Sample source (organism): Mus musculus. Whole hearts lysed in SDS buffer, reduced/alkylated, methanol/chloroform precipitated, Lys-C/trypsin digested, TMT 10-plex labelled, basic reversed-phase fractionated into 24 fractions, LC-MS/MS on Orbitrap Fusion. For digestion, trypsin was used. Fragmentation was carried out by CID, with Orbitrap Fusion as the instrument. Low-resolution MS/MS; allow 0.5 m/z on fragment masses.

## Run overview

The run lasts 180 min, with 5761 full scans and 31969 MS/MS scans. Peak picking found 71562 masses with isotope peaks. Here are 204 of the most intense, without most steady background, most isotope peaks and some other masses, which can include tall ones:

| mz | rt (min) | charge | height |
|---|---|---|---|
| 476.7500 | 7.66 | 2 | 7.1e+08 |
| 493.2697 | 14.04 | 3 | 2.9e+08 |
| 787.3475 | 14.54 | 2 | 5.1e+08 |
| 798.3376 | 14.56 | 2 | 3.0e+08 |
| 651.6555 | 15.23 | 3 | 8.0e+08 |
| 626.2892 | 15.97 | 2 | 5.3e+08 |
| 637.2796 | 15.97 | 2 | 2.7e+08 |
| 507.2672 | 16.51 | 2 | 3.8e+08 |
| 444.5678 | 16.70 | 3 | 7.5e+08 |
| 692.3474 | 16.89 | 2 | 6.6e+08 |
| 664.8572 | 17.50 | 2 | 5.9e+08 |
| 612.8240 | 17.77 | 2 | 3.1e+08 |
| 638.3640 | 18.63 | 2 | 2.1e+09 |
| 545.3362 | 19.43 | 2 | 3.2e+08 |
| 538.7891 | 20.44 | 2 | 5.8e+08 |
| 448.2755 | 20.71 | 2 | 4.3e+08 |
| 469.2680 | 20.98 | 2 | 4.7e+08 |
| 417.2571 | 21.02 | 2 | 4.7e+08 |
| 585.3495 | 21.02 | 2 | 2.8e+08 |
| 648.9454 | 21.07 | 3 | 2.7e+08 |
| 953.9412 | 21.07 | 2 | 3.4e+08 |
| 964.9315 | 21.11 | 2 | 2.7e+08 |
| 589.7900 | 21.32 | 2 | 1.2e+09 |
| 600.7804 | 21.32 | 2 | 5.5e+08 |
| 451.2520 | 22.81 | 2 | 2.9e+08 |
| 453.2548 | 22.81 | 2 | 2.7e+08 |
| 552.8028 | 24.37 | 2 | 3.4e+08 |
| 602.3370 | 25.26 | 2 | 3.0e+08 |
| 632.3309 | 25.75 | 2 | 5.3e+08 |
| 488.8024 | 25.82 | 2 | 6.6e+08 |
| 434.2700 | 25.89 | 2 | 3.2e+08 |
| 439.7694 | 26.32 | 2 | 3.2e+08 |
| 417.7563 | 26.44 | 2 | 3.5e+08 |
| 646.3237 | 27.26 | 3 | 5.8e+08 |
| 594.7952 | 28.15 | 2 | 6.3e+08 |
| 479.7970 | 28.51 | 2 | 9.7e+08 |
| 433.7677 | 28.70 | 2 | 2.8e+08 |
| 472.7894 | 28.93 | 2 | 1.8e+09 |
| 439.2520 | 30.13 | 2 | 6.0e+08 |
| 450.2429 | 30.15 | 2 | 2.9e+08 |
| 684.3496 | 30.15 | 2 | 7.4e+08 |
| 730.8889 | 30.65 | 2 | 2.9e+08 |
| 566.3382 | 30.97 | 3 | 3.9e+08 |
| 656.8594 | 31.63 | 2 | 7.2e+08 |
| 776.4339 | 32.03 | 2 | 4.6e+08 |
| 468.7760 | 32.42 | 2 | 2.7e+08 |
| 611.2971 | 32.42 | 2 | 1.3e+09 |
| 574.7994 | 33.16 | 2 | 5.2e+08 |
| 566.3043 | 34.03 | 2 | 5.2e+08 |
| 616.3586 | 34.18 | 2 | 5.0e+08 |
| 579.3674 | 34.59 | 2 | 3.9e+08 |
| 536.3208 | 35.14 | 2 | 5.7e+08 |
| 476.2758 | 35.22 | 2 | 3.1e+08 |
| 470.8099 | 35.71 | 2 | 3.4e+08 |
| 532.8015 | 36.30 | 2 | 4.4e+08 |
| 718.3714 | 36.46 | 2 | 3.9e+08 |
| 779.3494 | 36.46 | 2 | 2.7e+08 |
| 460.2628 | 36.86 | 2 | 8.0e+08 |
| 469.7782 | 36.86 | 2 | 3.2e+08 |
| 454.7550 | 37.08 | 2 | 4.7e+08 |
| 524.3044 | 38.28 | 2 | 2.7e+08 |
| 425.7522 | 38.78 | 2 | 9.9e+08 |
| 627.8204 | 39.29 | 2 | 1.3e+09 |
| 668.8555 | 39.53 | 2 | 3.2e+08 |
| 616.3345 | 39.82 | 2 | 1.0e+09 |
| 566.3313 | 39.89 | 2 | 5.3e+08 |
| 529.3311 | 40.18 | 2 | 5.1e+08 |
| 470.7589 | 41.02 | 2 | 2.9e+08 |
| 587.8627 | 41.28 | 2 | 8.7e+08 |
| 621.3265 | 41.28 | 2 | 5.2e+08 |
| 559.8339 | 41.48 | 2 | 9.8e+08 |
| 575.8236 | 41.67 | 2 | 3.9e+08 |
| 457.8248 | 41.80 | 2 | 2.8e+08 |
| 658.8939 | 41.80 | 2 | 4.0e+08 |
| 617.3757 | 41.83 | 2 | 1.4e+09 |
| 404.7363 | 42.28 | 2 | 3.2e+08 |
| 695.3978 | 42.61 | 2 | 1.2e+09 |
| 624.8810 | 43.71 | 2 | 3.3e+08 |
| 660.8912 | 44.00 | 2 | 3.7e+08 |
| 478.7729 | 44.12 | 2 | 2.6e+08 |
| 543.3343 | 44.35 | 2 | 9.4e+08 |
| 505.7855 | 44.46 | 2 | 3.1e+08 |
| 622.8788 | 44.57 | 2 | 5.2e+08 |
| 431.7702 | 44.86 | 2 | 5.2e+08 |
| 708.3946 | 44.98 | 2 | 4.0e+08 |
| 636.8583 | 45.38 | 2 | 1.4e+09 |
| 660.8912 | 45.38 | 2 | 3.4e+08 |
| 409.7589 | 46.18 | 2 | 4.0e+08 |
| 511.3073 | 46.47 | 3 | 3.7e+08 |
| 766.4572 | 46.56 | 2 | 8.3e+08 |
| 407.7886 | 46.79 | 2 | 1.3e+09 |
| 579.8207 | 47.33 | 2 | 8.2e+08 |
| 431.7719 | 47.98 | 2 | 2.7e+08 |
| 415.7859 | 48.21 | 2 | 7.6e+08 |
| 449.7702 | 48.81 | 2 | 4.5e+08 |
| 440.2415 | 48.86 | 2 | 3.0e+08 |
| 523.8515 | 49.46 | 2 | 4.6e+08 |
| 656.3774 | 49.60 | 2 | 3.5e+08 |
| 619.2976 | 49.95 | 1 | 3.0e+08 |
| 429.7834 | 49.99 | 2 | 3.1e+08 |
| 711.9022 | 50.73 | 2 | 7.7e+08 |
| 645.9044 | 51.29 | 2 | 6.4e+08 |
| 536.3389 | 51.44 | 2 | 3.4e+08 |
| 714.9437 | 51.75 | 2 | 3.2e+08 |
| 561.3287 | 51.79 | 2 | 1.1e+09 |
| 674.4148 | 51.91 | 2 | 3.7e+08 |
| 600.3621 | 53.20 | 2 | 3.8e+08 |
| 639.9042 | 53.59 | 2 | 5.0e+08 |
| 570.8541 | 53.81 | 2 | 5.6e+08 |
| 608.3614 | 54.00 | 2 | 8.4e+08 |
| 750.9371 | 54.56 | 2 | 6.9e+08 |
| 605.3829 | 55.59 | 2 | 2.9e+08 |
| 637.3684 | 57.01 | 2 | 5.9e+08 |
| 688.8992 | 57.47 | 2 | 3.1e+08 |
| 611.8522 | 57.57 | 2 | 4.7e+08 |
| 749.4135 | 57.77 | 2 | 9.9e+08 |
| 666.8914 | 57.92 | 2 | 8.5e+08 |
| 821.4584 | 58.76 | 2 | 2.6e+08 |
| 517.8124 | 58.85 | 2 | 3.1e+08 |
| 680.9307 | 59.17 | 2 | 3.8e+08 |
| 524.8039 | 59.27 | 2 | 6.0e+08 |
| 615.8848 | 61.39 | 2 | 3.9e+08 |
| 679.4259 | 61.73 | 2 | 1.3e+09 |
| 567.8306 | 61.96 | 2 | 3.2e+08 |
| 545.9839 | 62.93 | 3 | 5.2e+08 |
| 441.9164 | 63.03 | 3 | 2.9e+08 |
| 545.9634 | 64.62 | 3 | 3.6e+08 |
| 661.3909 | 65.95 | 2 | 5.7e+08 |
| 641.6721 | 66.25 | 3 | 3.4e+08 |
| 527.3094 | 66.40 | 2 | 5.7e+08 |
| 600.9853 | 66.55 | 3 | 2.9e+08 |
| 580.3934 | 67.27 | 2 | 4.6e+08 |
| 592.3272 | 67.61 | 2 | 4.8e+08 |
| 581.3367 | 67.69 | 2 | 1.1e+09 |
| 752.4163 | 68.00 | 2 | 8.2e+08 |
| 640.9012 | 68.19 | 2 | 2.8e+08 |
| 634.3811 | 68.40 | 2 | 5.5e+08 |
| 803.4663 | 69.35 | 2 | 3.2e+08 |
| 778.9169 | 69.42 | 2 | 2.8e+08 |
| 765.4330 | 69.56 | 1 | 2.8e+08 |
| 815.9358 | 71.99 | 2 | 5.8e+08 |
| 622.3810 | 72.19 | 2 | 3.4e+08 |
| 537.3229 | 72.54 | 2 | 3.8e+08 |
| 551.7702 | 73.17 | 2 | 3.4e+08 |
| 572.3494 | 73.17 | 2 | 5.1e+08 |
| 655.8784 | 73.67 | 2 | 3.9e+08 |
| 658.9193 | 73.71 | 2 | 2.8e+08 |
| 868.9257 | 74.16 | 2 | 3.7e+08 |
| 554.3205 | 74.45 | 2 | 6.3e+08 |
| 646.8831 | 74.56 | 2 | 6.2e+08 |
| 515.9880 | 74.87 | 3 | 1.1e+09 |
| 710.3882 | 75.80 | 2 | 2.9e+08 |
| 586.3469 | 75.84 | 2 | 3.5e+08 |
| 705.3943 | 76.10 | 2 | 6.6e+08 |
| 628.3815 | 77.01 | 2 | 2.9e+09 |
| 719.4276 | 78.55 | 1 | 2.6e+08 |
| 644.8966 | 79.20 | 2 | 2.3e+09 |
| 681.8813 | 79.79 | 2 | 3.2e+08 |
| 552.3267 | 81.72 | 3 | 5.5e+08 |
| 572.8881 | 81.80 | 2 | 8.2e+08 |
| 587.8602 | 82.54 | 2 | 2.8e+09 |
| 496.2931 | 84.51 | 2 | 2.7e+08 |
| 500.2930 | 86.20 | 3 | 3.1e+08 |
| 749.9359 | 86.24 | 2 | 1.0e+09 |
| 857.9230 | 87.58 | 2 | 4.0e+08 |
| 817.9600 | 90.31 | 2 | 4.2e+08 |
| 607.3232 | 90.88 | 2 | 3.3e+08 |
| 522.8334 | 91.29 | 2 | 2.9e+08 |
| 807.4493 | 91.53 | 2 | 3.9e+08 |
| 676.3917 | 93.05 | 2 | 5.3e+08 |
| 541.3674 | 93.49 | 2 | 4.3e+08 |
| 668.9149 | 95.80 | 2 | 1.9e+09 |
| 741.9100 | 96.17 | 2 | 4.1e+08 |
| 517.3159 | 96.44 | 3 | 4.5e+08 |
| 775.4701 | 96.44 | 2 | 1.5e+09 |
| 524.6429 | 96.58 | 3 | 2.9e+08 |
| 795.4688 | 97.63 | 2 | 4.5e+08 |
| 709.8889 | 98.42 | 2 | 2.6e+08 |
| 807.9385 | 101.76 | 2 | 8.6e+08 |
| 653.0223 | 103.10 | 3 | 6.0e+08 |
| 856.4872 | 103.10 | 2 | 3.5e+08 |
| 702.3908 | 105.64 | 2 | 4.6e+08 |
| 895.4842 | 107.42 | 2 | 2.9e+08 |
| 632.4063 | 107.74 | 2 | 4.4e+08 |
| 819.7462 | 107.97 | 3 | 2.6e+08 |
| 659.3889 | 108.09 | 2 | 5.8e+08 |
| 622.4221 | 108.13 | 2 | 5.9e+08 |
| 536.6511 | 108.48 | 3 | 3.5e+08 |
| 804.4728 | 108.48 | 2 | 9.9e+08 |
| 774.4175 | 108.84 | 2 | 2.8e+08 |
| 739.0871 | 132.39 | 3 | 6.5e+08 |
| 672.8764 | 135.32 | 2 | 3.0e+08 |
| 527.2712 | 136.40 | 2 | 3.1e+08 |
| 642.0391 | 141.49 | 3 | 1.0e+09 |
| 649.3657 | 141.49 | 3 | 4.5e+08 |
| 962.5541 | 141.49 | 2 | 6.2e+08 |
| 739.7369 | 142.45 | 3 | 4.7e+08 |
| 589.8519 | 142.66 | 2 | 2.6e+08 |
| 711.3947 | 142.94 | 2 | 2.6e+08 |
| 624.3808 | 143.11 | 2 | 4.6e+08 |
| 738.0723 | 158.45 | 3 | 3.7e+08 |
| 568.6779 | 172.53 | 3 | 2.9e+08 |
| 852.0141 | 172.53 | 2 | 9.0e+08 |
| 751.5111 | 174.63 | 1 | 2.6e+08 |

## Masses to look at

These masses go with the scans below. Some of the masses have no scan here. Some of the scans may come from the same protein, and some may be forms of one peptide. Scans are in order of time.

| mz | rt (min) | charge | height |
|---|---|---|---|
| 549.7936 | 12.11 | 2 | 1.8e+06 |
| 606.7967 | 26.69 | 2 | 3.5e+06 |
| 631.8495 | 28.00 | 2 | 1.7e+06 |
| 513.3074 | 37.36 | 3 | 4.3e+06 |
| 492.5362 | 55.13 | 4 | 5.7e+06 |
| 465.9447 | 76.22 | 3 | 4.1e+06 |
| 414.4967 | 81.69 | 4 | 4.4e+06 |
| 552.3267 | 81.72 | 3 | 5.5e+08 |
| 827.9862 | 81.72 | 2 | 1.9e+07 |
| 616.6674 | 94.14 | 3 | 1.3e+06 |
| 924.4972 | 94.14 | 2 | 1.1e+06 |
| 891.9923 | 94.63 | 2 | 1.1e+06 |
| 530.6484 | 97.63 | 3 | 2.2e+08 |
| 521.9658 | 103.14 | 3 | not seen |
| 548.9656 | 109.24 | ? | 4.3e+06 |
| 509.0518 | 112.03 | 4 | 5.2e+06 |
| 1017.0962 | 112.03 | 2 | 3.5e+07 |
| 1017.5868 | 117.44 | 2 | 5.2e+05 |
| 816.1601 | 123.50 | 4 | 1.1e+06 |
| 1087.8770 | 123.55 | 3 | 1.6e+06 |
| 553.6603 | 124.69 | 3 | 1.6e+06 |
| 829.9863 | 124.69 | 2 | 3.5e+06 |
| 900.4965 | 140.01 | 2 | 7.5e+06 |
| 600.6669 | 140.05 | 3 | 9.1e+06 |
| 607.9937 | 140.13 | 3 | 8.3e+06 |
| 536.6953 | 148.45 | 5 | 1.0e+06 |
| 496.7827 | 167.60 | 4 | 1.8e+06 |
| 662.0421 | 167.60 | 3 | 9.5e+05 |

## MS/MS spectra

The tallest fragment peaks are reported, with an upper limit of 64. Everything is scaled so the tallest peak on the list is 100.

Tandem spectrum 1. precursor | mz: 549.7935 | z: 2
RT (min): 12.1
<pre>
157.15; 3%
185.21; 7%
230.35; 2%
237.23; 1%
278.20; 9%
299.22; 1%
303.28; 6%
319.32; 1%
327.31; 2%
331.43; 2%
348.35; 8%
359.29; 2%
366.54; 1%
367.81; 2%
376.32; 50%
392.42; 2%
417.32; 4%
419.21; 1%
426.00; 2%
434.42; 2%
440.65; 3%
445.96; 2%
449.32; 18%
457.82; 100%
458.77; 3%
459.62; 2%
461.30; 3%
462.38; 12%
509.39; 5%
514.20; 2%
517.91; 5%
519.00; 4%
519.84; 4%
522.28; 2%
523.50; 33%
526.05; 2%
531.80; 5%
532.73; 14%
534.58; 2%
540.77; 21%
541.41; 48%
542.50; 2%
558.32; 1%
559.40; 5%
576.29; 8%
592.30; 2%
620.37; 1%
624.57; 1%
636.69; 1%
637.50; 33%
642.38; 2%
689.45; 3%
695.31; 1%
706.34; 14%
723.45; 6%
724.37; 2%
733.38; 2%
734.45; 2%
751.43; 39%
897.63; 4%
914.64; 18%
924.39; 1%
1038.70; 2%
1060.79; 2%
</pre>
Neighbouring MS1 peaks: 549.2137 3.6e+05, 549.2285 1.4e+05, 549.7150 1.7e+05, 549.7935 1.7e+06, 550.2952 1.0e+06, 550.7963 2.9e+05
Assignments: 376.32 -> y1 +K(tmt), 523.50 -> y2 +M(ox), 637.50 -> y3 +N, 751.43 -> y4 +N, 914.64 -> y5 +Y, 457.82 -> y5(2+), 185.21 -> b2 +AI, 348.35 -> b3 +Y, 462.38 -> b4 +N, 576.29 -> b5 +N, 723.45 -> b6 +M(ox), 359.29 -> y1-NH3, 734.45 -> y4-NH3, 897.63 -> y5-NH3, 559.40 -> b5-NH3, 706.34 -> b6-NH3, 157.15 -> a2, 434.42 -> a4, 540.77 -> p-H2O(2+), 724.37 -> b6+i
Call: AIYNNM(ox)K(tmt)
Confidence: very high, 99%
Protein: Sarcoplasmic/endoplasmic reticulum calcium ATPase 2 (Atp2a2, O55143) (or a close relative)

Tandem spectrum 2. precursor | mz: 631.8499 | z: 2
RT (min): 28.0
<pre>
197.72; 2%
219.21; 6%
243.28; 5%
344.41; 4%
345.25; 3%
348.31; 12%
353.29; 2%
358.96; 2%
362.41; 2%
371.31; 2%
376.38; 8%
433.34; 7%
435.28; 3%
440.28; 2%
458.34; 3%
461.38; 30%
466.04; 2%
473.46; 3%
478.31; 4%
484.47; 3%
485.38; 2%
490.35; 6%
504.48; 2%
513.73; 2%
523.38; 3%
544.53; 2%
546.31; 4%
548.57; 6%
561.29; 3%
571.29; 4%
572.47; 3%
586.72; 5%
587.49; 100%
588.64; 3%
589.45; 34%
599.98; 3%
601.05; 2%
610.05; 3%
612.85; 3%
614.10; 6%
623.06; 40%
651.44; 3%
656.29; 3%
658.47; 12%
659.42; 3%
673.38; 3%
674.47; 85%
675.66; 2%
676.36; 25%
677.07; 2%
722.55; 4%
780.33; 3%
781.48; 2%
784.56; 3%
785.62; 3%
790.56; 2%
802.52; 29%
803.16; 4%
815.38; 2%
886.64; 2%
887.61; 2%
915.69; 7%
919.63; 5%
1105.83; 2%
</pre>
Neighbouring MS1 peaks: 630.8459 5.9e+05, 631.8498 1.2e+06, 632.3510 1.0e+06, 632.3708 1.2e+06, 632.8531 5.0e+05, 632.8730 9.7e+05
Assignments: 376.38 -> y1 +K(tmt), 490.35 -> y2 +N, 587.49 -> y3 +P, 674.47 -> y4 +S, 802.52 -> y5 +Q, 915.69 -> y6 +L, 458.34 -> y6(2+), 219.21 -> b2 +FA, 348.31 -> b3 +E, 461.38 -> b4 +L, 589.45 -> b5 +Q, 676.36 -> b6 +S, 887.61 -> b8 +PN, 473.46 -> y2-NH3, 784.56 -> y5-H2O, 785.62 -> y5-NH3, 571.29 -> b5-H2O, 658.47 -> b6-H2O, 433.34 -> a4, 623.06 -> p-H2O(2+), 588.64 -> y3+i, 675.66 -> y4+i
Call: FAELQSPNK(tmt)
Confidence: very high, 99%
Protein: Cytosolic non-specific dipeptidase (Cndp2, Q9D1A2)

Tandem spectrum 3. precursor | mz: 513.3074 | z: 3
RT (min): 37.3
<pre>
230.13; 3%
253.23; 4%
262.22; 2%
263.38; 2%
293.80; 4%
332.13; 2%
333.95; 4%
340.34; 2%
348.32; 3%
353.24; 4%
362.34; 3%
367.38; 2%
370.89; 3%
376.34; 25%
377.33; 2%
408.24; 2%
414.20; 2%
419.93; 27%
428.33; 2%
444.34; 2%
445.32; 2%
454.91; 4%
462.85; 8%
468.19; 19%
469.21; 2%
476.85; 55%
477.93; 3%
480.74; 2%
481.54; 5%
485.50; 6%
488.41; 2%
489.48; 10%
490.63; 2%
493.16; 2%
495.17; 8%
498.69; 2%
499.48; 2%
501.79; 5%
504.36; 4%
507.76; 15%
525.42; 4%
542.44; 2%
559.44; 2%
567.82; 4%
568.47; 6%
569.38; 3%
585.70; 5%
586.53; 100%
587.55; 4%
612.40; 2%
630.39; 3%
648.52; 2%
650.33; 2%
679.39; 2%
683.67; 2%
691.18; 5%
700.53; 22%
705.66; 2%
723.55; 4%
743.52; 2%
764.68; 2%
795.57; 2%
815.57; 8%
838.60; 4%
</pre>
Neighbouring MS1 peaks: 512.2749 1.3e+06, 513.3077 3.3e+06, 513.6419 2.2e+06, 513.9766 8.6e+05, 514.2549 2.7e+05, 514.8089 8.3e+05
Assignments: 376.34 -> y1 +K(tmt), 489.48 -> y2 +L, 700.53 -> y4 +NP, 815.57 -> y5 +D, 485.50 -> b3 +(tmt)-ALA, 723.55 -> b5 +TH, 362.34 -> b5(2+), 838.60 -> b6 +D, 419.93 -> b6(2+), 525.42 -> b8(2+) +NP, 476.85 -> y6(2+) or b7(2+), 586.53 -> y3 or b4, 507.76 -> p-H2O(3+), 377.33 -> y1+i, 490.63 -> y2+i
Call: (tmt)-ALATHDNPLK(tmt)
Confidence: very high, 99%
Protein: Sarcoplasmic/endoplasmic reticulum calcium ATPase 2 (Atp2a2, O55143)

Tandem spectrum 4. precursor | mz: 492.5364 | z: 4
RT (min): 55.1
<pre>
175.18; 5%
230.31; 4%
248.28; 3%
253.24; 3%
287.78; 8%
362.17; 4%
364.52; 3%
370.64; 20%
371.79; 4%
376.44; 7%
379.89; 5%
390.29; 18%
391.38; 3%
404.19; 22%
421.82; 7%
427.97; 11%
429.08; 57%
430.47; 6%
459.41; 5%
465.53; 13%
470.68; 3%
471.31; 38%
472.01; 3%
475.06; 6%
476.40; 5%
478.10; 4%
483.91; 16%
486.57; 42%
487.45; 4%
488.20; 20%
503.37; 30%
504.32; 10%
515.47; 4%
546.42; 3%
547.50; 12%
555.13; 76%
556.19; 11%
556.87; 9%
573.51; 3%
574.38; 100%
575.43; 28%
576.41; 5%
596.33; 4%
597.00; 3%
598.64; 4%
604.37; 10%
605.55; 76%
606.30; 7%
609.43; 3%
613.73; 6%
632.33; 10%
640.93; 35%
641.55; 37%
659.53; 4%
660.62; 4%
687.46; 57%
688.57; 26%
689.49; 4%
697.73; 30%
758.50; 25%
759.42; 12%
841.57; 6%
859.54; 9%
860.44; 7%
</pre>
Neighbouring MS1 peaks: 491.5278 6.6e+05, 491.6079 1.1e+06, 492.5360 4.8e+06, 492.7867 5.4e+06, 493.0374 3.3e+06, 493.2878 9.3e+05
Assignments: 175.18 -> y1 +R, 429.08 -> y5(2+), 486.57 -> y6(2+) +D, 555.13 -> y7(2+) +H, 605.55 -> y8(2+) +T, 404.19 -> y8(3+), 640.93 -> y9(2+) +A, 427.97 -> y9(3+), 697.73 -> y10(2+) +L, 465.53 -> y10(3+), 390.29 -> b1 +(tmt)-C(cam), 503.37 -> b2 +L, 574.38 -> b3 +A, 687.46 -> b4 +L, 758.50 -> b5 +A, 859.54 -> b6 +T, 430.47 -> b6(2+), 841.57 -> b6-H2O, 547.50 -> b8-H2O(2+), 604.37 -> b9-H2O(2+), 362.17 -> a1, 488.20 -> p-H2O(4+), 391.38 -> b1+i, 504.32 -> b2+i, 575.43 -> b3+i, 688.57 -> b4+i, 759.42 -> b5+i
Call: (tmt)-C(cam)LALATHDNPLK(tmt)R
Confidence: very high, 99%
Protein: Sarcoplasmic/endoplasmic reticulum calcium ATPase 2 (Atp2a2, O55143)

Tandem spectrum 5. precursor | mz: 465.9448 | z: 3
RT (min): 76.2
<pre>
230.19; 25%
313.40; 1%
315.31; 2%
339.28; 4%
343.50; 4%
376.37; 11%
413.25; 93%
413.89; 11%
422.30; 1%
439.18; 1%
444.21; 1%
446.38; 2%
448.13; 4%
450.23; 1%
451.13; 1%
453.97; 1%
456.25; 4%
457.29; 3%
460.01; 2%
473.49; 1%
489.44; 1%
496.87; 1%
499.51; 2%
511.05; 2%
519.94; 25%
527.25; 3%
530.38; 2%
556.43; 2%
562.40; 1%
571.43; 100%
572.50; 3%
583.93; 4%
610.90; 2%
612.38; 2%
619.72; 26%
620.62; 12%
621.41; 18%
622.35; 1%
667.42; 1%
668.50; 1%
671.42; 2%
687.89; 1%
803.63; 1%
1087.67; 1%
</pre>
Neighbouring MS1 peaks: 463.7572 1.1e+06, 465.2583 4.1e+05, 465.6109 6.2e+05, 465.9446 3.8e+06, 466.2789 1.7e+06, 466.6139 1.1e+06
Assignments: 376.37 -> y1 +K(tmt), 413.25 -> y6(2+), 343.50 -> b1 +(tmt)-I, 456.25 -> b2 +I, 571.43 -> b3 +D, 511.05 -> b8(2+), 572.50 -> b3+i
Call: (tmt)-IIDGLAGEK(tmt) + a sodium ion in place of a proton (+21.982 Da) (site open)
Confidence: moderate, 65%
Could also be: other (very low, 35%)
Protein: von Willebrand factor A domain-containing protein 8 (Vwa8, Q8CC88), if the peptide is right

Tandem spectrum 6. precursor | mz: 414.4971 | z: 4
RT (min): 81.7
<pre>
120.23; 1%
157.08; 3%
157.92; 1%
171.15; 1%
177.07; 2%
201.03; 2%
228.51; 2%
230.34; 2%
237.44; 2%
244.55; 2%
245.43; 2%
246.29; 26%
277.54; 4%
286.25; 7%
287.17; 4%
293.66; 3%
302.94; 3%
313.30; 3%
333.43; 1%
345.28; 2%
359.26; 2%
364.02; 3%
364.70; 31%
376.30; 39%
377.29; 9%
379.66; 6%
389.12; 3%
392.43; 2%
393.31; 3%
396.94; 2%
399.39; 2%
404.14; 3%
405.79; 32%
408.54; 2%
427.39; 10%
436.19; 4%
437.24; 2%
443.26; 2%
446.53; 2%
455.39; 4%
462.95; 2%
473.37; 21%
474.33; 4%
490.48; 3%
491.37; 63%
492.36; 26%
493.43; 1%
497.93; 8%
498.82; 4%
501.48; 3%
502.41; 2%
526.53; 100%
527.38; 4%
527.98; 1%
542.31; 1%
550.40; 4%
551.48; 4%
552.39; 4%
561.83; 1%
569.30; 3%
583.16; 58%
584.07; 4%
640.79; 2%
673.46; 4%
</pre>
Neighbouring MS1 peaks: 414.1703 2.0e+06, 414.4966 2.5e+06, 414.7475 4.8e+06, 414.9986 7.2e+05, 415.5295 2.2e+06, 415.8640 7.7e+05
Assignments: 376.30 -> y1 +K(tmt), 491.37 -> y2 +D, 246.29 -> y2(2+), 455.39 -> b3 +(tmt)-APG, 673.46 -> b5 +FA, 405.79 -> b6(2+) +H, 497.93 -> b8(2+) +LA, 526.53 -> b9(2+) +G, 583.16 -> b10(2+) +L, 473.37 -> y2-H2O, 427.39 -> a3, 377.29 -> y1+i, 492.36 -> y2+i
Call: (tmt)-APGFAHLAGLDK(tmt)
Confidence: very high, 99%
Protein: NADH dehydrogenase [ubiquinone] iron-sulfur protein 2, mitochondrial (Ndufs2, Q91WD5)

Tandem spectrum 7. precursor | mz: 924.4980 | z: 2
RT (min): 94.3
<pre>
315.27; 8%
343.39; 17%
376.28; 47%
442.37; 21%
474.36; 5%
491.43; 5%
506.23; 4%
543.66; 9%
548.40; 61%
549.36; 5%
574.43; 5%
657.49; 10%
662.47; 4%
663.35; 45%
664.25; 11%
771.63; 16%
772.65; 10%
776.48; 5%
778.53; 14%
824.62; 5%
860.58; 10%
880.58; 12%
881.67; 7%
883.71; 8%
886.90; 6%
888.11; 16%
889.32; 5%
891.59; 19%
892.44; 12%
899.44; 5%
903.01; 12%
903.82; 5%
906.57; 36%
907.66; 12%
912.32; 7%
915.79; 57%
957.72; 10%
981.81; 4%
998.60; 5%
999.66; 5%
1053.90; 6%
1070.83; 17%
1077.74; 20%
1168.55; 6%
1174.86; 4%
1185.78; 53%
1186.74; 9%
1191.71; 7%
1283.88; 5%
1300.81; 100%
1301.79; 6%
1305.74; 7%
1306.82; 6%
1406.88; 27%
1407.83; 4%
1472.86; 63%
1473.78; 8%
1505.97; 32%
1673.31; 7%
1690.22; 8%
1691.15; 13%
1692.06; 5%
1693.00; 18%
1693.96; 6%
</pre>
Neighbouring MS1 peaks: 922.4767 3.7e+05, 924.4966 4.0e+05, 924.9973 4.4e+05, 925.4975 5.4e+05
Assignments: 376.28 -> y1 +K(tmt), 491.43 -> y2 +D, 548.40 -> y3 +G, 663.35 -> y4 +D, 778.53 -> y5 +D, 891.59 -> y6 +L, 1077.74 -> y7 +W, 1191.71 -> y8 +N, 1305.74 -> y9 +N, 1406.88 -> y10 +T, 1505.97 -> y11 +V, 343.39 -> b1 +(tmt)-I, 442.37 -> b2 +V, 543.66 -> b3 +T, 657.49 -> b4 +N, 771.63 -> b5 +N, 957.72 -> b6 +W, 1070.83 -> b7 +L, 1185.78 -> b8 +D, 1300.81 -> b9 +D, 1472.86 -> b11 +GD, 474.36 -> y2-NH3, 1053.90 -> b7-NH3, 1283.88 -> b9-NH3, 315.27 -> a1, 915.79 -> p-H2O(2+), 549.36 -> y3+i, 664.25 -> y4+i, 772.65 -> b5+i, 892.44 -> y6+i, 1186.74 -> b8+i, 1301.79 -> b9+i, 1306.82 -> y9+i, 1407.83 -> y10+i, 1473.78 -> b11+i
Call: (tmt)-IVTNNWLDDGDK(tmt)
Confidence: very high, 99%
Protein: Bifunctional epoxide hydrolase 2 (Ephx2, P34914)

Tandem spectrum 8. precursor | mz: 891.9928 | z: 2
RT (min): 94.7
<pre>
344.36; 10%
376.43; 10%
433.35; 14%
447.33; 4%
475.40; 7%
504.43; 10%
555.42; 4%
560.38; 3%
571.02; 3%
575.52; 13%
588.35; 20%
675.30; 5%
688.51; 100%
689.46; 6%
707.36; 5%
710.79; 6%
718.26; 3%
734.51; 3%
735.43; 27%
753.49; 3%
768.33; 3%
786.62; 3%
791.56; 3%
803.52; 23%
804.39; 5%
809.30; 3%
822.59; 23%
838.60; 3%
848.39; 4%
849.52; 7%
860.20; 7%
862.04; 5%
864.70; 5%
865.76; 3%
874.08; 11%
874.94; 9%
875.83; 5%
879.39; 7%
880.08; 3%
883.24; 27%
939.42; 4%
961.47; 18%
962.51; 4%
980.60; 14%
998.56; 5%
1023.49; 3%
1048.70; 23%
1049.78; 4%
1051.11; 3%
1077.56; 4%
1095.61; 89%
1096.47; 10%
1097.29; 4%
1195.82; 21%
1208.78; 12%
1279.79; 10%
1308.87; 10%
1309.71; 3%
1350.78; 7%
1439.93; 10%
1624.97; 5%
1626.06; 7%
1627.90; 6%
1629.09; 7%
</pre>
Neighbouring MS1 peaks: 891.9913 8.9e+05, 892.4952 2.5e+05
Assignments: 376.43 -> y1 +K(tmt), 433.35 -> y2 +G, 504.43 -> y3 +A, 575.52 -> y4 +A, 688.51 -> y5 +I, 803.52 -> y6 +N(deam), 961.47 -> y8 +GT, 1048.70 -> y9 +S, 1195.82 -> y10 +F, 1308.87 -> y11 +L, 1439.93 -> y12 +M, 344.36 -> b1 +(tmt)-N, 475.40 -> b2 +M, 588.35 -> b3 +L, 735.43 -> b4 +F, 822.59 -> b5 +S, 980.60 -> b7 +GT, 1095.61 -> b8 +N(deam), 1208.78 -> b9 +I, 1279.79 -> b10 +A, 1350.78 -> b11 +A, 786.62 -> y6-NH3, 1077.56 -> b8-H2O, 447.33 -> a2, 560.38 -> a3, 883.24 -> p-H2O(2+), 689.46 -> y5+i, 804.39 -> y6+i, 1049.78 -> y9+i, 1096.47 -> b8+i, 1309.71 -> y11+i
Call: (tmt)-NMLFSGTN(deam)IAAGK(tmt)
Confidence: very high, 99%
Protein: Sarcoplasmic/endoplasmic reticulum calcium ATPase 2 (Atp2a2, O55143) (or a close relative)

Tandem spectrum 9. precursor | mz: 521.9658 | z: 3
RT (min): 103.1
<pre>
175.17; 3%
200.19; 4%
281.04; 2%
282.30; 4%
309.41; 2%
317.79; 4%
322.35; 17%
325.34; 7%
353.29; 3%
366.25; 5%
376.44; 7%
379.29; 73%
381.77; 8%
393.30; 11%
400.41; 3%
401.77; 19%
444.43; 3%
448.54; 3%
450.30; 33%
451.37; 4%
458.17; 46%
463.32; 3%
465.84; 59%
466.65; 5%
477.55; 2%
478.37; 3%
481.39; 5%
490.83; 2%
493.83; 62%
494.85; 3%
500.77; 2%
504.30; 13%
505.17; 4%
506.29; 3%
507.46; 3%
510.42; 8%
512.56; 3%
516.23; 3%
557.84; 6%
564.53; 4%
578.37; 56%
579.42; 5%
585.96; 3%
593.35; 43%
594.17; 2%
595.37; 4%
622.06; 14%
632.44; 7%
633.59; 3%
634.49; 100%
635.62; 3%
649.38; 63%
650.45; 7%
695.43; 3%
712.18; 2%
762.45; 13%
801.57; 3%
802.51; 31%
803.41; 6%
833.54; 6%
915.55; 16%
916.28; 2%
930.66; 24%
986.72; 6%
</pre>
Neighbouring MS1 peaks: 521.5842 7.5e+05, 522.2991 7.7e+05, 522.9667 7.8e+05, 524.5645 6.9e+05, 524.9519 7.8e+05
Assignments: 175.17 -> y1 +R, 322.35 -> y2 +F, 379.29 -> y3 +G, 450.30 -> y4 +A, 578.37 -> y5 +Q, 649.38 -> y6 +A, 325.34 -> y6(2+), 762.45 -> y7 +L, 381.77 -> y7(2+), 833.54 -> y8 +A, 930.66 -> y9 +P, 465.84 -> y9(2+), 393.30 -> b1 +(tmt)-Y, 634.49 -> b3 +QI, 802.51 -> b5 +PA, 401.77 -> b5(2+), 915.55 -> b6 +L, 458.17 -> b6(2+), 986.72 -> b7 +A, 493.83 -> b7(2+), 557.84 -> b8(2+) +Q, 593.35 -> b9(2+) +A, 622.06 -> b10(2+) +G, 695.43 -> b11(2+) +F, 504.30 -> b2-NH3, 451.37 -> y4+i, 505.17 -> b2-NH3+i, 579.42 -> y5+i, 635.62 -> b3+i, 650.45 -> y6+i, 803.41 -> b5+i
Call: (tmt)-YQIPALAQAGFR
Confidence: very high, 99%
Protein: Bifunctional epoxide hydrolase 2 (Ephx2, P34914)

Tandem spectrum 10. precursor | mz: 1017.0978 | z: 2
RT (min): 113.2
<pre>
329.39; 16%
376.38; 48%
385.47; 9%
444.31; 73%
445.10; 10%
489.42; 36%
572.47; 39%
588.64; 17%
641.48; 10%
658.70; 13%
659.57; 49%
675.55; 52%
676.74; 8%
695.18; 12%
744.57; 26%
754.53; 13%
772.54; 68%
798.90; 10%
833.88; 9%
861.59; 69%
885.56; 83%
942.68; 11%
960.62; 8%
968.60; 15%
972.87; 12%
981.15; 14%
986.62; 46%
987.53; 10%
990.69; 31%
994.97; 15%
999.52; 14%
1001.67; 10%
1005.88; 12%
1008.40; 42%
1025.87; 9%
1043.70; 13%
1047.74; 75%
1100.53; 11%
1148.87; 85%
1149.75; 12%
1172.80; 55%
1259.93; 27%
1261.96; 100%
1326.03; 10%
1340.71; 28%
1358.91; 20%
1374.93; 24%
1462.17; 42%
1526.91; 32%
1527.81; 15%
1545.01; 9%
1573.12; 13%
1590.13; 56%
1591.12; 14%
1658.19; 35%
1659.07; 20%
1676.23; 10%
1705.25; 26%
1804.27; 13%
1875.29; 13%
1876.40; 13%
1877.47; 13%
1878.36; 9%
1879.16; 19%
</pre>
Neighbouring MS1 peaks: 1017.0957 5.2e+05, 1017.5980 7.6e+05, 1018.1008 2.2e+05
Assignments: 376.38 -> y1 +K(tmt), 489.42 -> y2 +I, 588.64 -> y3 +V, 675.55 -> y4 +S, 861.59 -> y6 +SV, 990.69 -> y7 +E, 1047.74 -> y8 +G, 1148.87 -> y9 +T, 1261.96 -> y10 +L, 1374.93 -> y11 +I, 1462.17 -> y12 +S, 1590.13 -> y13 +Q, 1705.25 -> y14 +D, 329.39 -> b1 +(tmt)-V, 444.31 -> b2 +D, 572.47 -> b3 +Q, 659.57 -> b4 +S, 772.54 -> b5 +I, 885.56 -> b6 +L, 986.62 -> b7 +T, 1043.70 -> b8 +G, 1172.80 -> b9 +E, 1259.93 -> b10 +S, 1358.91 -> b11 +V, 1545.01 -> b13 +SV, 1658.19 -> b14 +I, 641.48 -> b4-H2O, 754.53 -> b5-H2O, 968.60 -> b7-H2O, 1340.71 -> b11-H2O, 1526.91 -> b13-H2O, 744.57 -> a5, 1008.40 -> p-H2O(2+), 676.74 -> y4+i, 987.53 -> b7+i, 1149.75 -> y9+i, 1527.81 -> b13-H2O+i, 1591.12 -> y13+i, 1659.07 -> b14+i
Call: (tmt)-VDQSILTGESVSVIK(tmt)
Confidence: very high, 99%
Protein: Sarcoplasmic/endoplasmic reticulum calcium ATPase 2 (Atp2a2, O55143) (or a close relative)

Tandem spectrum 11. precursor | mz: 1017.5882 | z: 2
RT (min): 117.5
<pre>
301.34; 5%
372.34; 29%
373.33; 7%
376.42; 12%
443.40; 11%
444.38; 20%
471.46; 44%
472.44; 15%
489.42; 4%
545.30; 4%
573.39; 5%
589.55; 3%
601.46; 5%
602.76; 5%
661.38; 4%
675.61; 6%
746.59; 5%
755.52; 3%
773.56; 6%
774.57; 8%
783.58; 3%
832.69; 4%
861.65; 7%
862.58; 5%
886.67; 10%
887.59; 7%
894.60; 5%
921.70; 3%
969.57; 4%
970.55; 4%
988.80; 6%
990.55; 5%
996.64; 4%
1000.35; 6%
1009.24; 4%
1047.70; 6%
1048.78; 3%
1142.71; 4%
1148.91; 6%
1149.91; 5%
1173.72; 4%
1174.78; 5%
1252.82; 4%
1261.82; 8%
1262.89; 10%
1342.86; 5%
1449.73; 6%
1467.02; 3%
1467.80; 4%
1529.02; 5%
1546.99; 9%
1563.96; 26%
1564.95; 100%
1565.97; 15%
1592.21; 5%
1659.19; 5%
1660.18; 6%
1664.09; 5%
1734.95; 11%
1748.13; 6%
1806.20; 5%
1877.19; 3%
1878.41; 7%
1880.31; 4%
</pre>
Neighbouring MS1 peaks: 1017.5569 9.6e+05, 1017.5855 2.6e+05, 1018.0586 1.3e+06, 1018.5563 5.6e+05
Relative to scan 10, this peptide measures about 0.98 Da heavier. Shared peaks include scan 10's b2, y1, y2, y4, y6, y8, y9 and y10.
Assignments: 376.42 -> y1 +K(tmt), 489.42 -> y2 +I, 675.61 -> y4 +SV, 774.57 -> y5 +V, 861.65 -> y6 +S, 1047.70 -> y8 +GE, 1148.91 -> y9 +T, 1261.82 -> y10 +L, 444.38 -> b2 +(tmt)-VD, 573.39 -> b3 +Q(deam), 773.56 -> b5 +SI, 886.67 -> b6 +L, 1173.72 -> b9 +TGE, 471.46 -> y2-H2O, 755.52 -> b5-H2O, 969.57 -> b7-H2O, 1342.86 -> b11-NH3, 1529.02 -> b13-NH3, 301.34 -> a1, 862.58 -> y6+i, 887.59 -> b6+i, 1048.78 -> y8+i, 1149.91 -> y9+i
Call: (tmt)-VDQ(deam)SILTGESVSVIK(tmt)
Confidence: very high, 98%
Protein: Sarcoplasmic/endoplasmic reticulum calcium ATPase 2 (Atp2a2, O55143) (or a close relative)

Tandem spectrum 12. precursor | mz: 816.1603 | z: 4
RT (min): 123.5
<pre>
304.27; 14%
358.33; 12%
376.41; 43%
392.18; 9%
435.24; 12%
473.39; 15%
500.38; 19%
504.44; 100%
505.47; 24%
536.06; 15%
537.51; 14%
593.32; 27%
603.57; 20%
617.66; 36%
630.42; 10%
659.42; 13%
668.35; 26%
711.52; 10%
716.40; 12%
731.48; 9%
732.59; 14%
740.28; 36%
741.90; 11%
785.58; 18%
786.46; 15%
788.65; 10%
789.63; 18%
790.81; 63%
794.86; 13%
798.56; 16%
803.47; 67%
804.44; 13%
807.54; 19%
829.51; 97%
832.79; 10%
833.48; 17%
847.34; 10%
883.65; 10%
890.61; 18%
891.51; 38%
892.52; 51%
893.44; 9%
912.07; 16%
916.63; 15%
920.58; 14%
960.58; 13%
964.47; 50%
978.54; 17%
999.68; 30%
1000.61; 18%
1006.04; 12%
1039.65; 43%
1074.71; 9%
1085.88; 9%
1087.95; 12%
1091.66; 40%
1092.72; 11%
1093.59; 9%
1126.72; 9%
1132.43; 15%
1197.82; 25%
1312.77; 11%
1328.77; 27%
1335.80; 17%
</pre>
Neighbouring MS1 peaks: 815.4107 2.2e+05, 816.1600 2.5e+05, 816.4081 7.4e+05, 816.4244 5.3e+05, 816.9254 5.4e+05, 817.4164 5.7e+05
Assignments: 376.41 -> y1 +K(tmt), 504.44 -> y2 +Q, 603.57 -> y3 +V, 732.59 -> y4 +E, 789.63 -> y5 +G, 999.68 -> y7 +PI, 500.38 -> y7(2+), 536.06 -> y8(2+) +A, 617.66 -> y9(2+) +Y, 711.52 -> y11(2+) +ST, 740.28 -> y12(2+) +G, 790.81 -> y13(2+) +T, 847.34 -> y14(2+) +I, 890.61 -> y15(2+) +S, 630.42 -> b4, 731.48 -> b5 +T, 891.51 -> b6 +C(cam), 978.54 -> b7 +S, 1091.66 -> b8 +L, 1335.80 -> b10 +N(deam)E, 892.52 -> b14(2+), 1132.43 -> b19(2+), 960.58 -> b7-H2O, 883.65 -> b14-H2O(2+), 912.07 -> b15-H2O(2+), 1006.04 -> b17-H2O(2+), 964.47 -> b16(2+) or y16(2+), 505.47 -> y2+i, 1000.61 -> y7+i, 1092.72 -> b8+i
Call: (tmt)-VEGDTC(cam)SLN(deam)EFSITGSTYAPIGEVQK(tmt)
Confidence: high, 90%
Protein: Sarcoplasmic/endoplasmic reticulum calcium ATPase 2 (Atp2a2, O55143)

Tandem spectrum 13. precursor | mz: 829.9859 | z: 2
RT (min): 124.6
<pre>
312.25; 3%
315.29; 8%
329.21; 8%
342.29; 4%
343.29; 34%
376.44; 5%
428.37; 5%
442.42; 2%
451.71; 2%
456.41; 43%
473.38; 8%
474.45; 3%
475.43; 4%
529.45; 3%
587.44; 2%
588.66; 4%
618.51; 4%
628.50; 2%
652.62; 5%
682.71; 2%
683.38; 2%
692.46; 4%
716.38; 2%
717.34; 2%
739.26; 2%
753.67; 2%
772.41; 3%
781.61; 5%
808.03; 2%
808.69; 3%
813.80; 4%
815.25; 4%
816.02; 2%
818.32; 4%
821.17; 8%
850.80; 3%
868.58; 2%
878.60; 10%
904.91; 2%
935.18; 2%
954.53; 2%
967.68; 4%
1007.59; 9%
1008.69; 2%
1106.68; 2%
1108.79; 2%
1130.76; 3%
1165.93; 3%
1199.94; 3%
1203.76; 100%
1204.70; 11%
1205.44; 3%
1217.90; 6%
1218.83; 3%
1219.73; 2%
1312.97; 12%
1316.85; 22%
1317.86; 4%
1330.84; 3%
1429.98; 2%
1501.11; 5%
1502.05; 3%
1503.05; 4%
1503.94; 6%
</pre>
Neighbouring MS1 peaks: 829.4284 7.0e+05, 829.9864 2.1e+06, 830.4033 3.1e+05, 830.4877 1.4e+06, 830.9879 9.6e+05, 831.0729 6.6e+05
Assignments: 329.21 -> y3 +PGR, 442.42 -> y4 +I, 529.45 -> y5 +S, 692.46 -> y6 +Y, 878.60 -> y8 +SV, 1007.59 -> y9 +E, 1106.68 -> y10 +V, 1203.76 -> y11 +P, 1316.85 -> y12 +L, 343.29 -> b1 +(tmt)-L, 456.41 -> b2 +L, 652.62 -> b4 +PV, 781.61 -> b5 +E, 868.58 -> b6 +S, 967.68 -> b7 +V, 1130.76 -> b8 +Y, 1217.90 -> b9 +S, 1330.84 -> b10 +I, 312.25 -> y3-NH3, 1312.97 -> b10-H2O, 315.29 -> a1, 428.37 -> a2, 753.67 -> a5, 821.17 -> p-H2O(2+), 1008.69 -> y9+i, 1204.70 -> y11+i, 1218.83 -> b9+i, 1317.86 -> y12+i
Call: (tmt)-LLPVESVYSIPGR
Confidence: very high, 99%
Protein: Elongation factor Tu, mitochondrial (Tufm, Q8BFR5)

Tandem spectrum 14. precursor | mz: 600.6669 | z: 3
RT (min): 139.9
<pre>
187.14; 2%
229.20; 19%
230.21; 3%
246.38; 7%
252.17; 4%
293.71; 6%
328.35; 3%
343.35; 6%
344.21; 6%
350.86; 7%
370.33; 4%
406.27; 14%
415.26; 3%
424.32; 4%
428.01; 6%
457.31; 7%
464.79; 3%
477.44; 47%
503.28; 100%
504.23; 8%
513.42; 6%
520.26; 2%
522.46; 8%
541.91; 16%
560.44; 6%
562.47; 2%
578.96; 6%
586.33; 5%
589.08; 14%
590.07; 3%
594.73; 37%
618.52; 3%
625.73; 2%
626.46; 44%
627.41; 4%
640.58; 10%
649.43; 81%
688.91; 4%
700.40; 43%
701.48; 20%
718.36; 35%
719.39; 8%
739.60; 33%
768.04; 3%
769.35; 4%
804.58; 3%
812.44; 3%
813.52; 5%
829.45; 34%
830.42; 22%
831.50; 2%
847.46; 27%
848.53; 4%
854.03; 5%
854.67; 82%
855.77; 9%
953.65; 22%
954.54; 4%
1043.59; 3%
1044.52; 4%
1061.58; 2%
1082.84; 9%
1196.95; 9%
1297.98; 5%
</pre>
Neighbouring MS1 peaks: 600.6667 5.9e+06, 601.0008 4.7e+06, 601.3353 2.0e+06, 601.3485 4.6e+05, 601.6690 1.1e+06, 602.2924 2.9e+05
Assignments: 246.38 -> y2 +AR, 406.27 -> y3 +C(cam), 503.28 -> y4 +P, 252.17 -> y4(2+), 718.36 -> y6 +NT, 847.46 -> y7 +E, 424.32 -> y7(2+), 1061.58 -> y9 +DV, 343.35 -> b1 +(tmt)-L, 513.42 -> b3 +LG, 626.46 -> b4 +I, 739.60 -> b5 +L, 854.67 -> b6 +D, 953.65 -> b7 +V, 477.44 -> b7(2+), 1082.84 -> b8 +E, 541.91 -> b8(2+), 1196.95 -> b9 +N, 649.43 -> b10(2+) +T, 813.52 -> b13(2+) +PC(cam)A, 229.20 -> y2-NH3, 586.33 -> y5-H2O, 700.40 -> y6-H2O, 415.26 -> y7-H2O(2+), 464.79 -> y8-H2O(2+), 1044.52 -> y9-NH3, 522.46 -> y9-H2O(2+), 640.58 -> b10-H2O(2+), 804.58 -> b13-H2O(2+), 594.73 -> p-H2O(3+), 504.23 -> y4+i, 627.41 -> b4+i, 701.48 -> y6-H2O+i, 719.39 -> y6+i, 848.53 -> y7+i, 855.77 -> b6+i, 954.54 -> b7+i
Call: (tmt)-LLGILDVENTPC(cam)AR
Confidence: very high, 99%
Protein: Cytochrome c oxidase assembly protein COX20, mitochondrial (Cox20, Q9D7J4)

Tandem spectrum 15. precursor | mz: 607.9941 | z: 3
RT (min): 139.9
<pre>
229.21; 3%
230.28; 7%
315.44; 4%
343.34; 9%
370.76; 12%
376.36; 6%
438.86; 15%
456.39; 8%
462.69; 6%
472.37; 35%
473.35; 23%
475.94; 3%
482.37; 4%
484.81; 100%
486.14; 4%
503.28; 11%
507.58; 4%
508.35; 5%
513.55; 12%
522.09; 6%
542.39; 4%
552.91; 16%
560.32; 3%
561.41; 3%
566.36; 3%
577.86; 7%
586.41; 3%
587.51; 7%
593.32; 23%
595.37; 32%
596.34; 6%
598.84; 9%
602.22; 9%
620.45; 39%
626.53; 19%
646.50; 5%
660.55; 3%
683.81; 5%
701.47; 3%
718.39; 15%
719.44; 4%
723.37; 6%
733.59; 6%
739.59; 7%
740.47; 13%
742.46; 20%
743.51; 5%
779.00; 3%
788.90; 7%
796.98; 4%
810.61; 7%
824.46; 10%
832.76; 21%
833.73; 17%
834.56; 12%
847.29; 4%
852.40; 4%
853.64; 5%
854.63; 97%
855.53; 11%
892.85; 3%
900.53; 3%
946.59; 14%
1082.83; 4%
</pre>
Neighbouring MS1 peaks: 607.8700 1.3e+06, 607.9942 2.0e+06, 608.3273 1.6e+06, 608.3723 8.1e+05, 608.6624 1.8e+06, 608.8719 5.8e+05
Against scan 14, this peptide measures about 21.98 Da heavier. The peaks in common include scan 14's b1, b3, b4, b5, y4 and y6. Moved by the same mass, divided by the ion's charge: scan 14's b8(2+) to 552.91, b10(2+) to 660.55, b13(2+) to 824.46.
Assignments: 503.28 -> y4, 718.39 -> y6 +NT, 946.59 -> y8 +VE, 542.39 -> y9(2+) +D(na), 598.84 -> y10(2+) +L, 683.81 -> y12(2+) +GI, 740.47 -> y13(2+) +L, 343.34 -> b1 +(tmt)-L, 456.39 -> b2 +L, 513.55 -> b3 +G, 626.53 -> b4 +I, 739.59 -> b5 +L, 438.86 -> b6(2+) +D(na), 552.91 -> b8(2+) +VE, 660.55 -> b10(2+) +NT, 824.46 -> b13(2+) +PC(cam)A, 229.21 -> y2-NH3, 586.41 -> y5-H2O, 602.22 -> p-H2O(3+), 719.44 -> y6+i
Call: (tmt)-LLGILDVENTPC(cam)AR and a sodium ion in place of a proton (+21.982 Da), position not fixed by the fragments
Confidence: high, 90%
Protein: Cytochrome c oxidase assembly protein COX20, mitochondrial (Cox20, Q9D7J4)

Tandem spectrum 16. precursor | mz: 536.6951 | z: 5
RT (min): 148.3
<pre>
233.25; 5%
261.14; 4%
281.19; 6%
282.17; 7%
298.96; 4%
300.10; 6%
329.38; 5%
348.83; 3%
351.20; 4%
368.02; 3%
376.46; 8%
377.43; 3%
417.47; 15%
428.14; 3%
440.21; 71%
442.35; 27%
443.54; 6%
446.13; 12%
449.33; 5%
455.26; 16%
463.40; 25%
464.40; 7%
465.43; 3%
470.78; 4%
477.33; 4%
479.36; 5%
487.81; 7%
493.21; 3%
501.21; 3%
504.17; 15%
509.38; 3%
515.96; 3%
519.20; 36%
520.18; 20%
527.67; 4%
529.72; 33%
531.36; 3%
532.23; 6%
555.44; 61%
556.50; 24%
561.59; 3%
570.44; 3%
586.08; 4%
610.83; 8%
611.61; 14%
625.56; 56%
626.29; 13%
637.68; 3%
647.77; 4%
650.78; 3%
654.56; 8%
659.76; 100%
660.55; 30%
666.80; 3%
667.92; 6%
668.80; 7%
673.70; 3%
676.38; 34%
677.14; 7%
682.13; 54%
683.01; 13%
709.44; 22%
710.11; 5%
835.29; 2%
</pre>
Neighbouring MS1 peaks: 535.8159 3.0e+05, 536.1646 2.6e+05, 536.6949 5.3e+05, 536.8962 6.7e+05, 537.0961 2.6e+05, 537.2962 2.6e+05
Assignments: 463.40 -> y2 +SK(tmt), 529.72 -> y7(2+), 659.76 -> y9(2+) +PY, 440.21 -> y9(3+), 676.38 -> y15(3+), 709.44 -> y16(3+) +V, 329.38 -> b1 +(tmt)-V, 442.35 -> b2 +L, 555.44 -> b3 +I, 654.56 -> b4 +V, 625.56 -> b9(2+), 682.13 -> b10(2+) +L, 443.54 -> b2+i, 464.40 -> y2+i, 556.50 -> b3+i
Call: (tmt)-VLIVSEDPELPYMRPPLSK(tmt), carrying a calcium ion in place of two protons (+37.947 Da) at an undetermined site
Confidence: high, 90%
Protein: Apoptosis-inducing factor 1, mitochondrial (Aifm1, Q9Z0X1)

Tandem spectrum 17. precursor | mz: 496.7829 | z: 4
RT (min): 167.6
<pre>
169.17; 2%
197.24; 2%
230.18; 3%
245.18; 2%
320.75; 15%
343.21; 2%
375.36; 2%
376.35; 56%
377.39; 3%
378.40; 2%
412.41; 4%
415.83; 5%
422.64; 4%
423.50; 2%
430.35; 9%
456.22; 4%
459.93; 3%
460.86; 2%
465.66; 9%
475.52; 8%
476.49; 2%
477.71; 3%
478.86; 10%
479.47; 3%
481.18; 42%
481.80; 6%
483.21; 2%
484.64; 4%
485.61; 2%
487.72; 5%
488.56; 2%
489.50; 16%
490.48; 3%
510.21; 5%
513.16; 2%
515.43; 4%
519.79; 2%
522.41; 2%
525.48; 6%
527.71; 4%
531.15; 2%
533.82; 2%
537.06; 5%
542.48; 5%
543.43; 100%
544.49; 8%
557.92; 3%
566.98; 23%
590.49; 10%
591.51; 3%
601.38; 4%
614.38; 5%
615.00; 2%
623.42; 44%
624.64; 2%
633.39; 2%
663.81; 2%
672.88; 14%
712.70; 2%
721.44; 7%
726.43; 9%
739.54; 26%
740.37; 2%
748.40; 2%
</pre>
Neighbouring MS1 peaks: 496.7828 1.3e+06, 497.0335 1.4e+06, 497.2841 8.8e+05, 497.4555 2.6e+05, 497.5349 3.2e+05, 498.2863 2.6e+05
Assignments: 376.35 -> y1 +K(tmt), 489.50 -> y2 +L, 590.49 -> y3 +T, 566.98 -> y7(2+), 623.42 -> y8(2+) +I, 672.88 -> y9(2+) +V, 430.35 -> b2 +(tmt)-IS, 543.43 -> b3 +L, 320.75 -> b4(2+) +P, 739.54 -> b5 +V, 748.40 -> b11(2+), 515.43 -> a3, 377.39 -> y1+i, 490.48 -> y2+i, 544.49 -> b3+i, 591.51 -> y3+i, 740.37 -> b5+i
Call: (tmt)-ISLPVILM(ox)DETLK(tmt) with a calcium ion in place of two protons (+37.947 Da); the site is not settled
Confidence: high, 90%
Protein: Sarcoplasmic/endoplasmic reticulum calcium ATPase 2 (Atp2a2, O55143)

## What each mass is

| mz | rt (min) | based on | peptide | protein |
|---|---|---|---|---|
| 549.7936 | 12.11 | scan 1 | AIYNNM(ox)K(tmt) | Atp2a2 (or a close relative) |
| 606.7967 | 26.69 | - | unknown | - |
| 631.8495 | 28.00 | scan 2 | FAELQSPNK(tmt) | Cndp2 |
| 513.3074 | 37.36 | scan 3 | (tmt)-ALATHDNPLK(tmt) | Atp2a2 |
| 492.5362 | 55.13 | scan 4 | (tmt)-C(cam)LALATHDNPLK(tmt)R | Atp2a2 |
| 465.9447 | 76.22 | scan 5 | (tmt)-IIDGLAGEK(tmt) with a sodium ion in place of a proton (+21.982 Da) (unlocalised) (uncertain) | Vwa8, if the peptide is right |
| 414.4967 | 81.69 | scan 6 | (tmt)-APGFAHLAGLDK(tmt) | Ndufs2 |
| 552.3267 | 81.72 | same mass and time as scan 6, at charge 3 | (tmt)-APGFAHLAGLDK(tmt) | Ndufs2 |
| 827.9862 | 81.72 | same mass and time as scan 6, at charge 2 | (tmt)-APGFAHLAGLDK(tmt) | Ndufs2 |
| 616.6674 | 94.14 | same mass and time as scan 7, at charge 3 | (tmt)-IVTNNWLDDGDK(tmt) | Ephx2 |
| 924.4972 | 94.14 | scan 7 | (tmt)-IVTNNWLDDGDK(tmt) | Ephx2 |
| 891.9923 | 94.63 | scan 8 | (tmt)-NMLFSGTN(deam)IAAGK(tmt) | Atp2a2 (or a close relative) |
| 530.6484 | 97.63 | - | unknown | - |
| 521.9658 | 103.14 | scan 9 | (tmt)-YQIPALAQAGFR | Ephx2 |
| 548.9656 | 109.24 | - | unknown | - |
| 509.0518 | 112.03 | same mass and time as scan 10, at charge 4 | (tmt)-VDQSILTGESVSVIK(tmt) | Atp2a2 (or a close relative) |
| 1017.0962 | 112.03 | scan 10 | (tmt)-VDQSILTGESVSVIK(tmt) | Atp2a2 (or a close relative) |
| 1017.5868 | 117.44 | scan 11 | (tmt)-VDQ(deam)SILTGESVSVIK(tmt) | Atp2a2 (or a close relative) |
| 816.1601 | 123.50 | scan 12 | (tmt)-VEGDTC(cam)SLN(deam)EFSITGSTYAPIGEVQK(tmt) | Atp2a2 |
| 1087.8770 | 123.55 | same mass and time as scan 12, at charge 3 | (tmt)-VEGDTC(cam)SLN(deam)EFSITGSTYAPIGEVQK(tmt) | Atp2a2 |
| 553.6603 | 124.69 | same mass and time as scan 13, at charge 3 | (tmt)-LLPVESVYSIPGR | Tufm |
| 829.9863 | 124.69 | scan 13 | (tmt)-LLPVESVYSIPGR | Tufm |
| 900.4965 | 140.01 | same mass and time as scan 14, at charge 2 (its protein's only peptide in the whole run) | (tmt)-LLGILDVENTPC(cam)AR | Cox20 (rests on one peptide) |
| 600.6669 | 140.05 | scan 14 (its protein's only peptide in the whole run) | (tmt)-LLGILDVENTPC(cam)AR | Cox20 (rests on one peptide) |
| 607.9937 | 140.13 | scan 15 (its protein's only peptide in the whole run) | (tmt)-LLGILDVENTPC(cam)AR with a sodium ion in place of a proton (+21.982 Da) (unlocalised) | Cox20 (rests on one peptide) |
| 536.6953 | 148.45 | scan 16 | (tmt)-VLIVSEDPELPYMRPPLSK(tmt) + a calcium ion in place of two protons (+37.947 Da) (site open) | Aifm1 |
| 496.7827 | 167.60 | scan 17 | (tmt)-ISLPVILM(ox)DETLK(tmt) with a calcium ion in place of two protons (+37.947 Da); the site is not settled | Atp2a2 |
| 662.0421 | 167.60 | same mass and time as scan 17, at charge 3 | (tmt)-ISLPVILM(ox)DETLK(tmt) with a calcium ion in place of two protons (+37.947 Da) (unlocalised) | Atp2a2 |

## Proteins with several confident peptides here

- Scans 1, 3, 4, 8, 10, 11, 12 and 17: 7 peptides of Sarcoplasmic/endoplasmic reticulum calcium ATPase 2 (Atp2a2, O55143). These scans cover residues 175-189, 206-218, 372-397, 560-572, 751-757 and 972-984 of its 1044 residues. 3 of the peptides could also come from a close relative.
- Scans 7 and 9: 2 peptides of Bifunctional epoxide hydrolase 2 (Ephx2, P34914). These scans cover residues 121-132 and 274-285 of its 554 residues.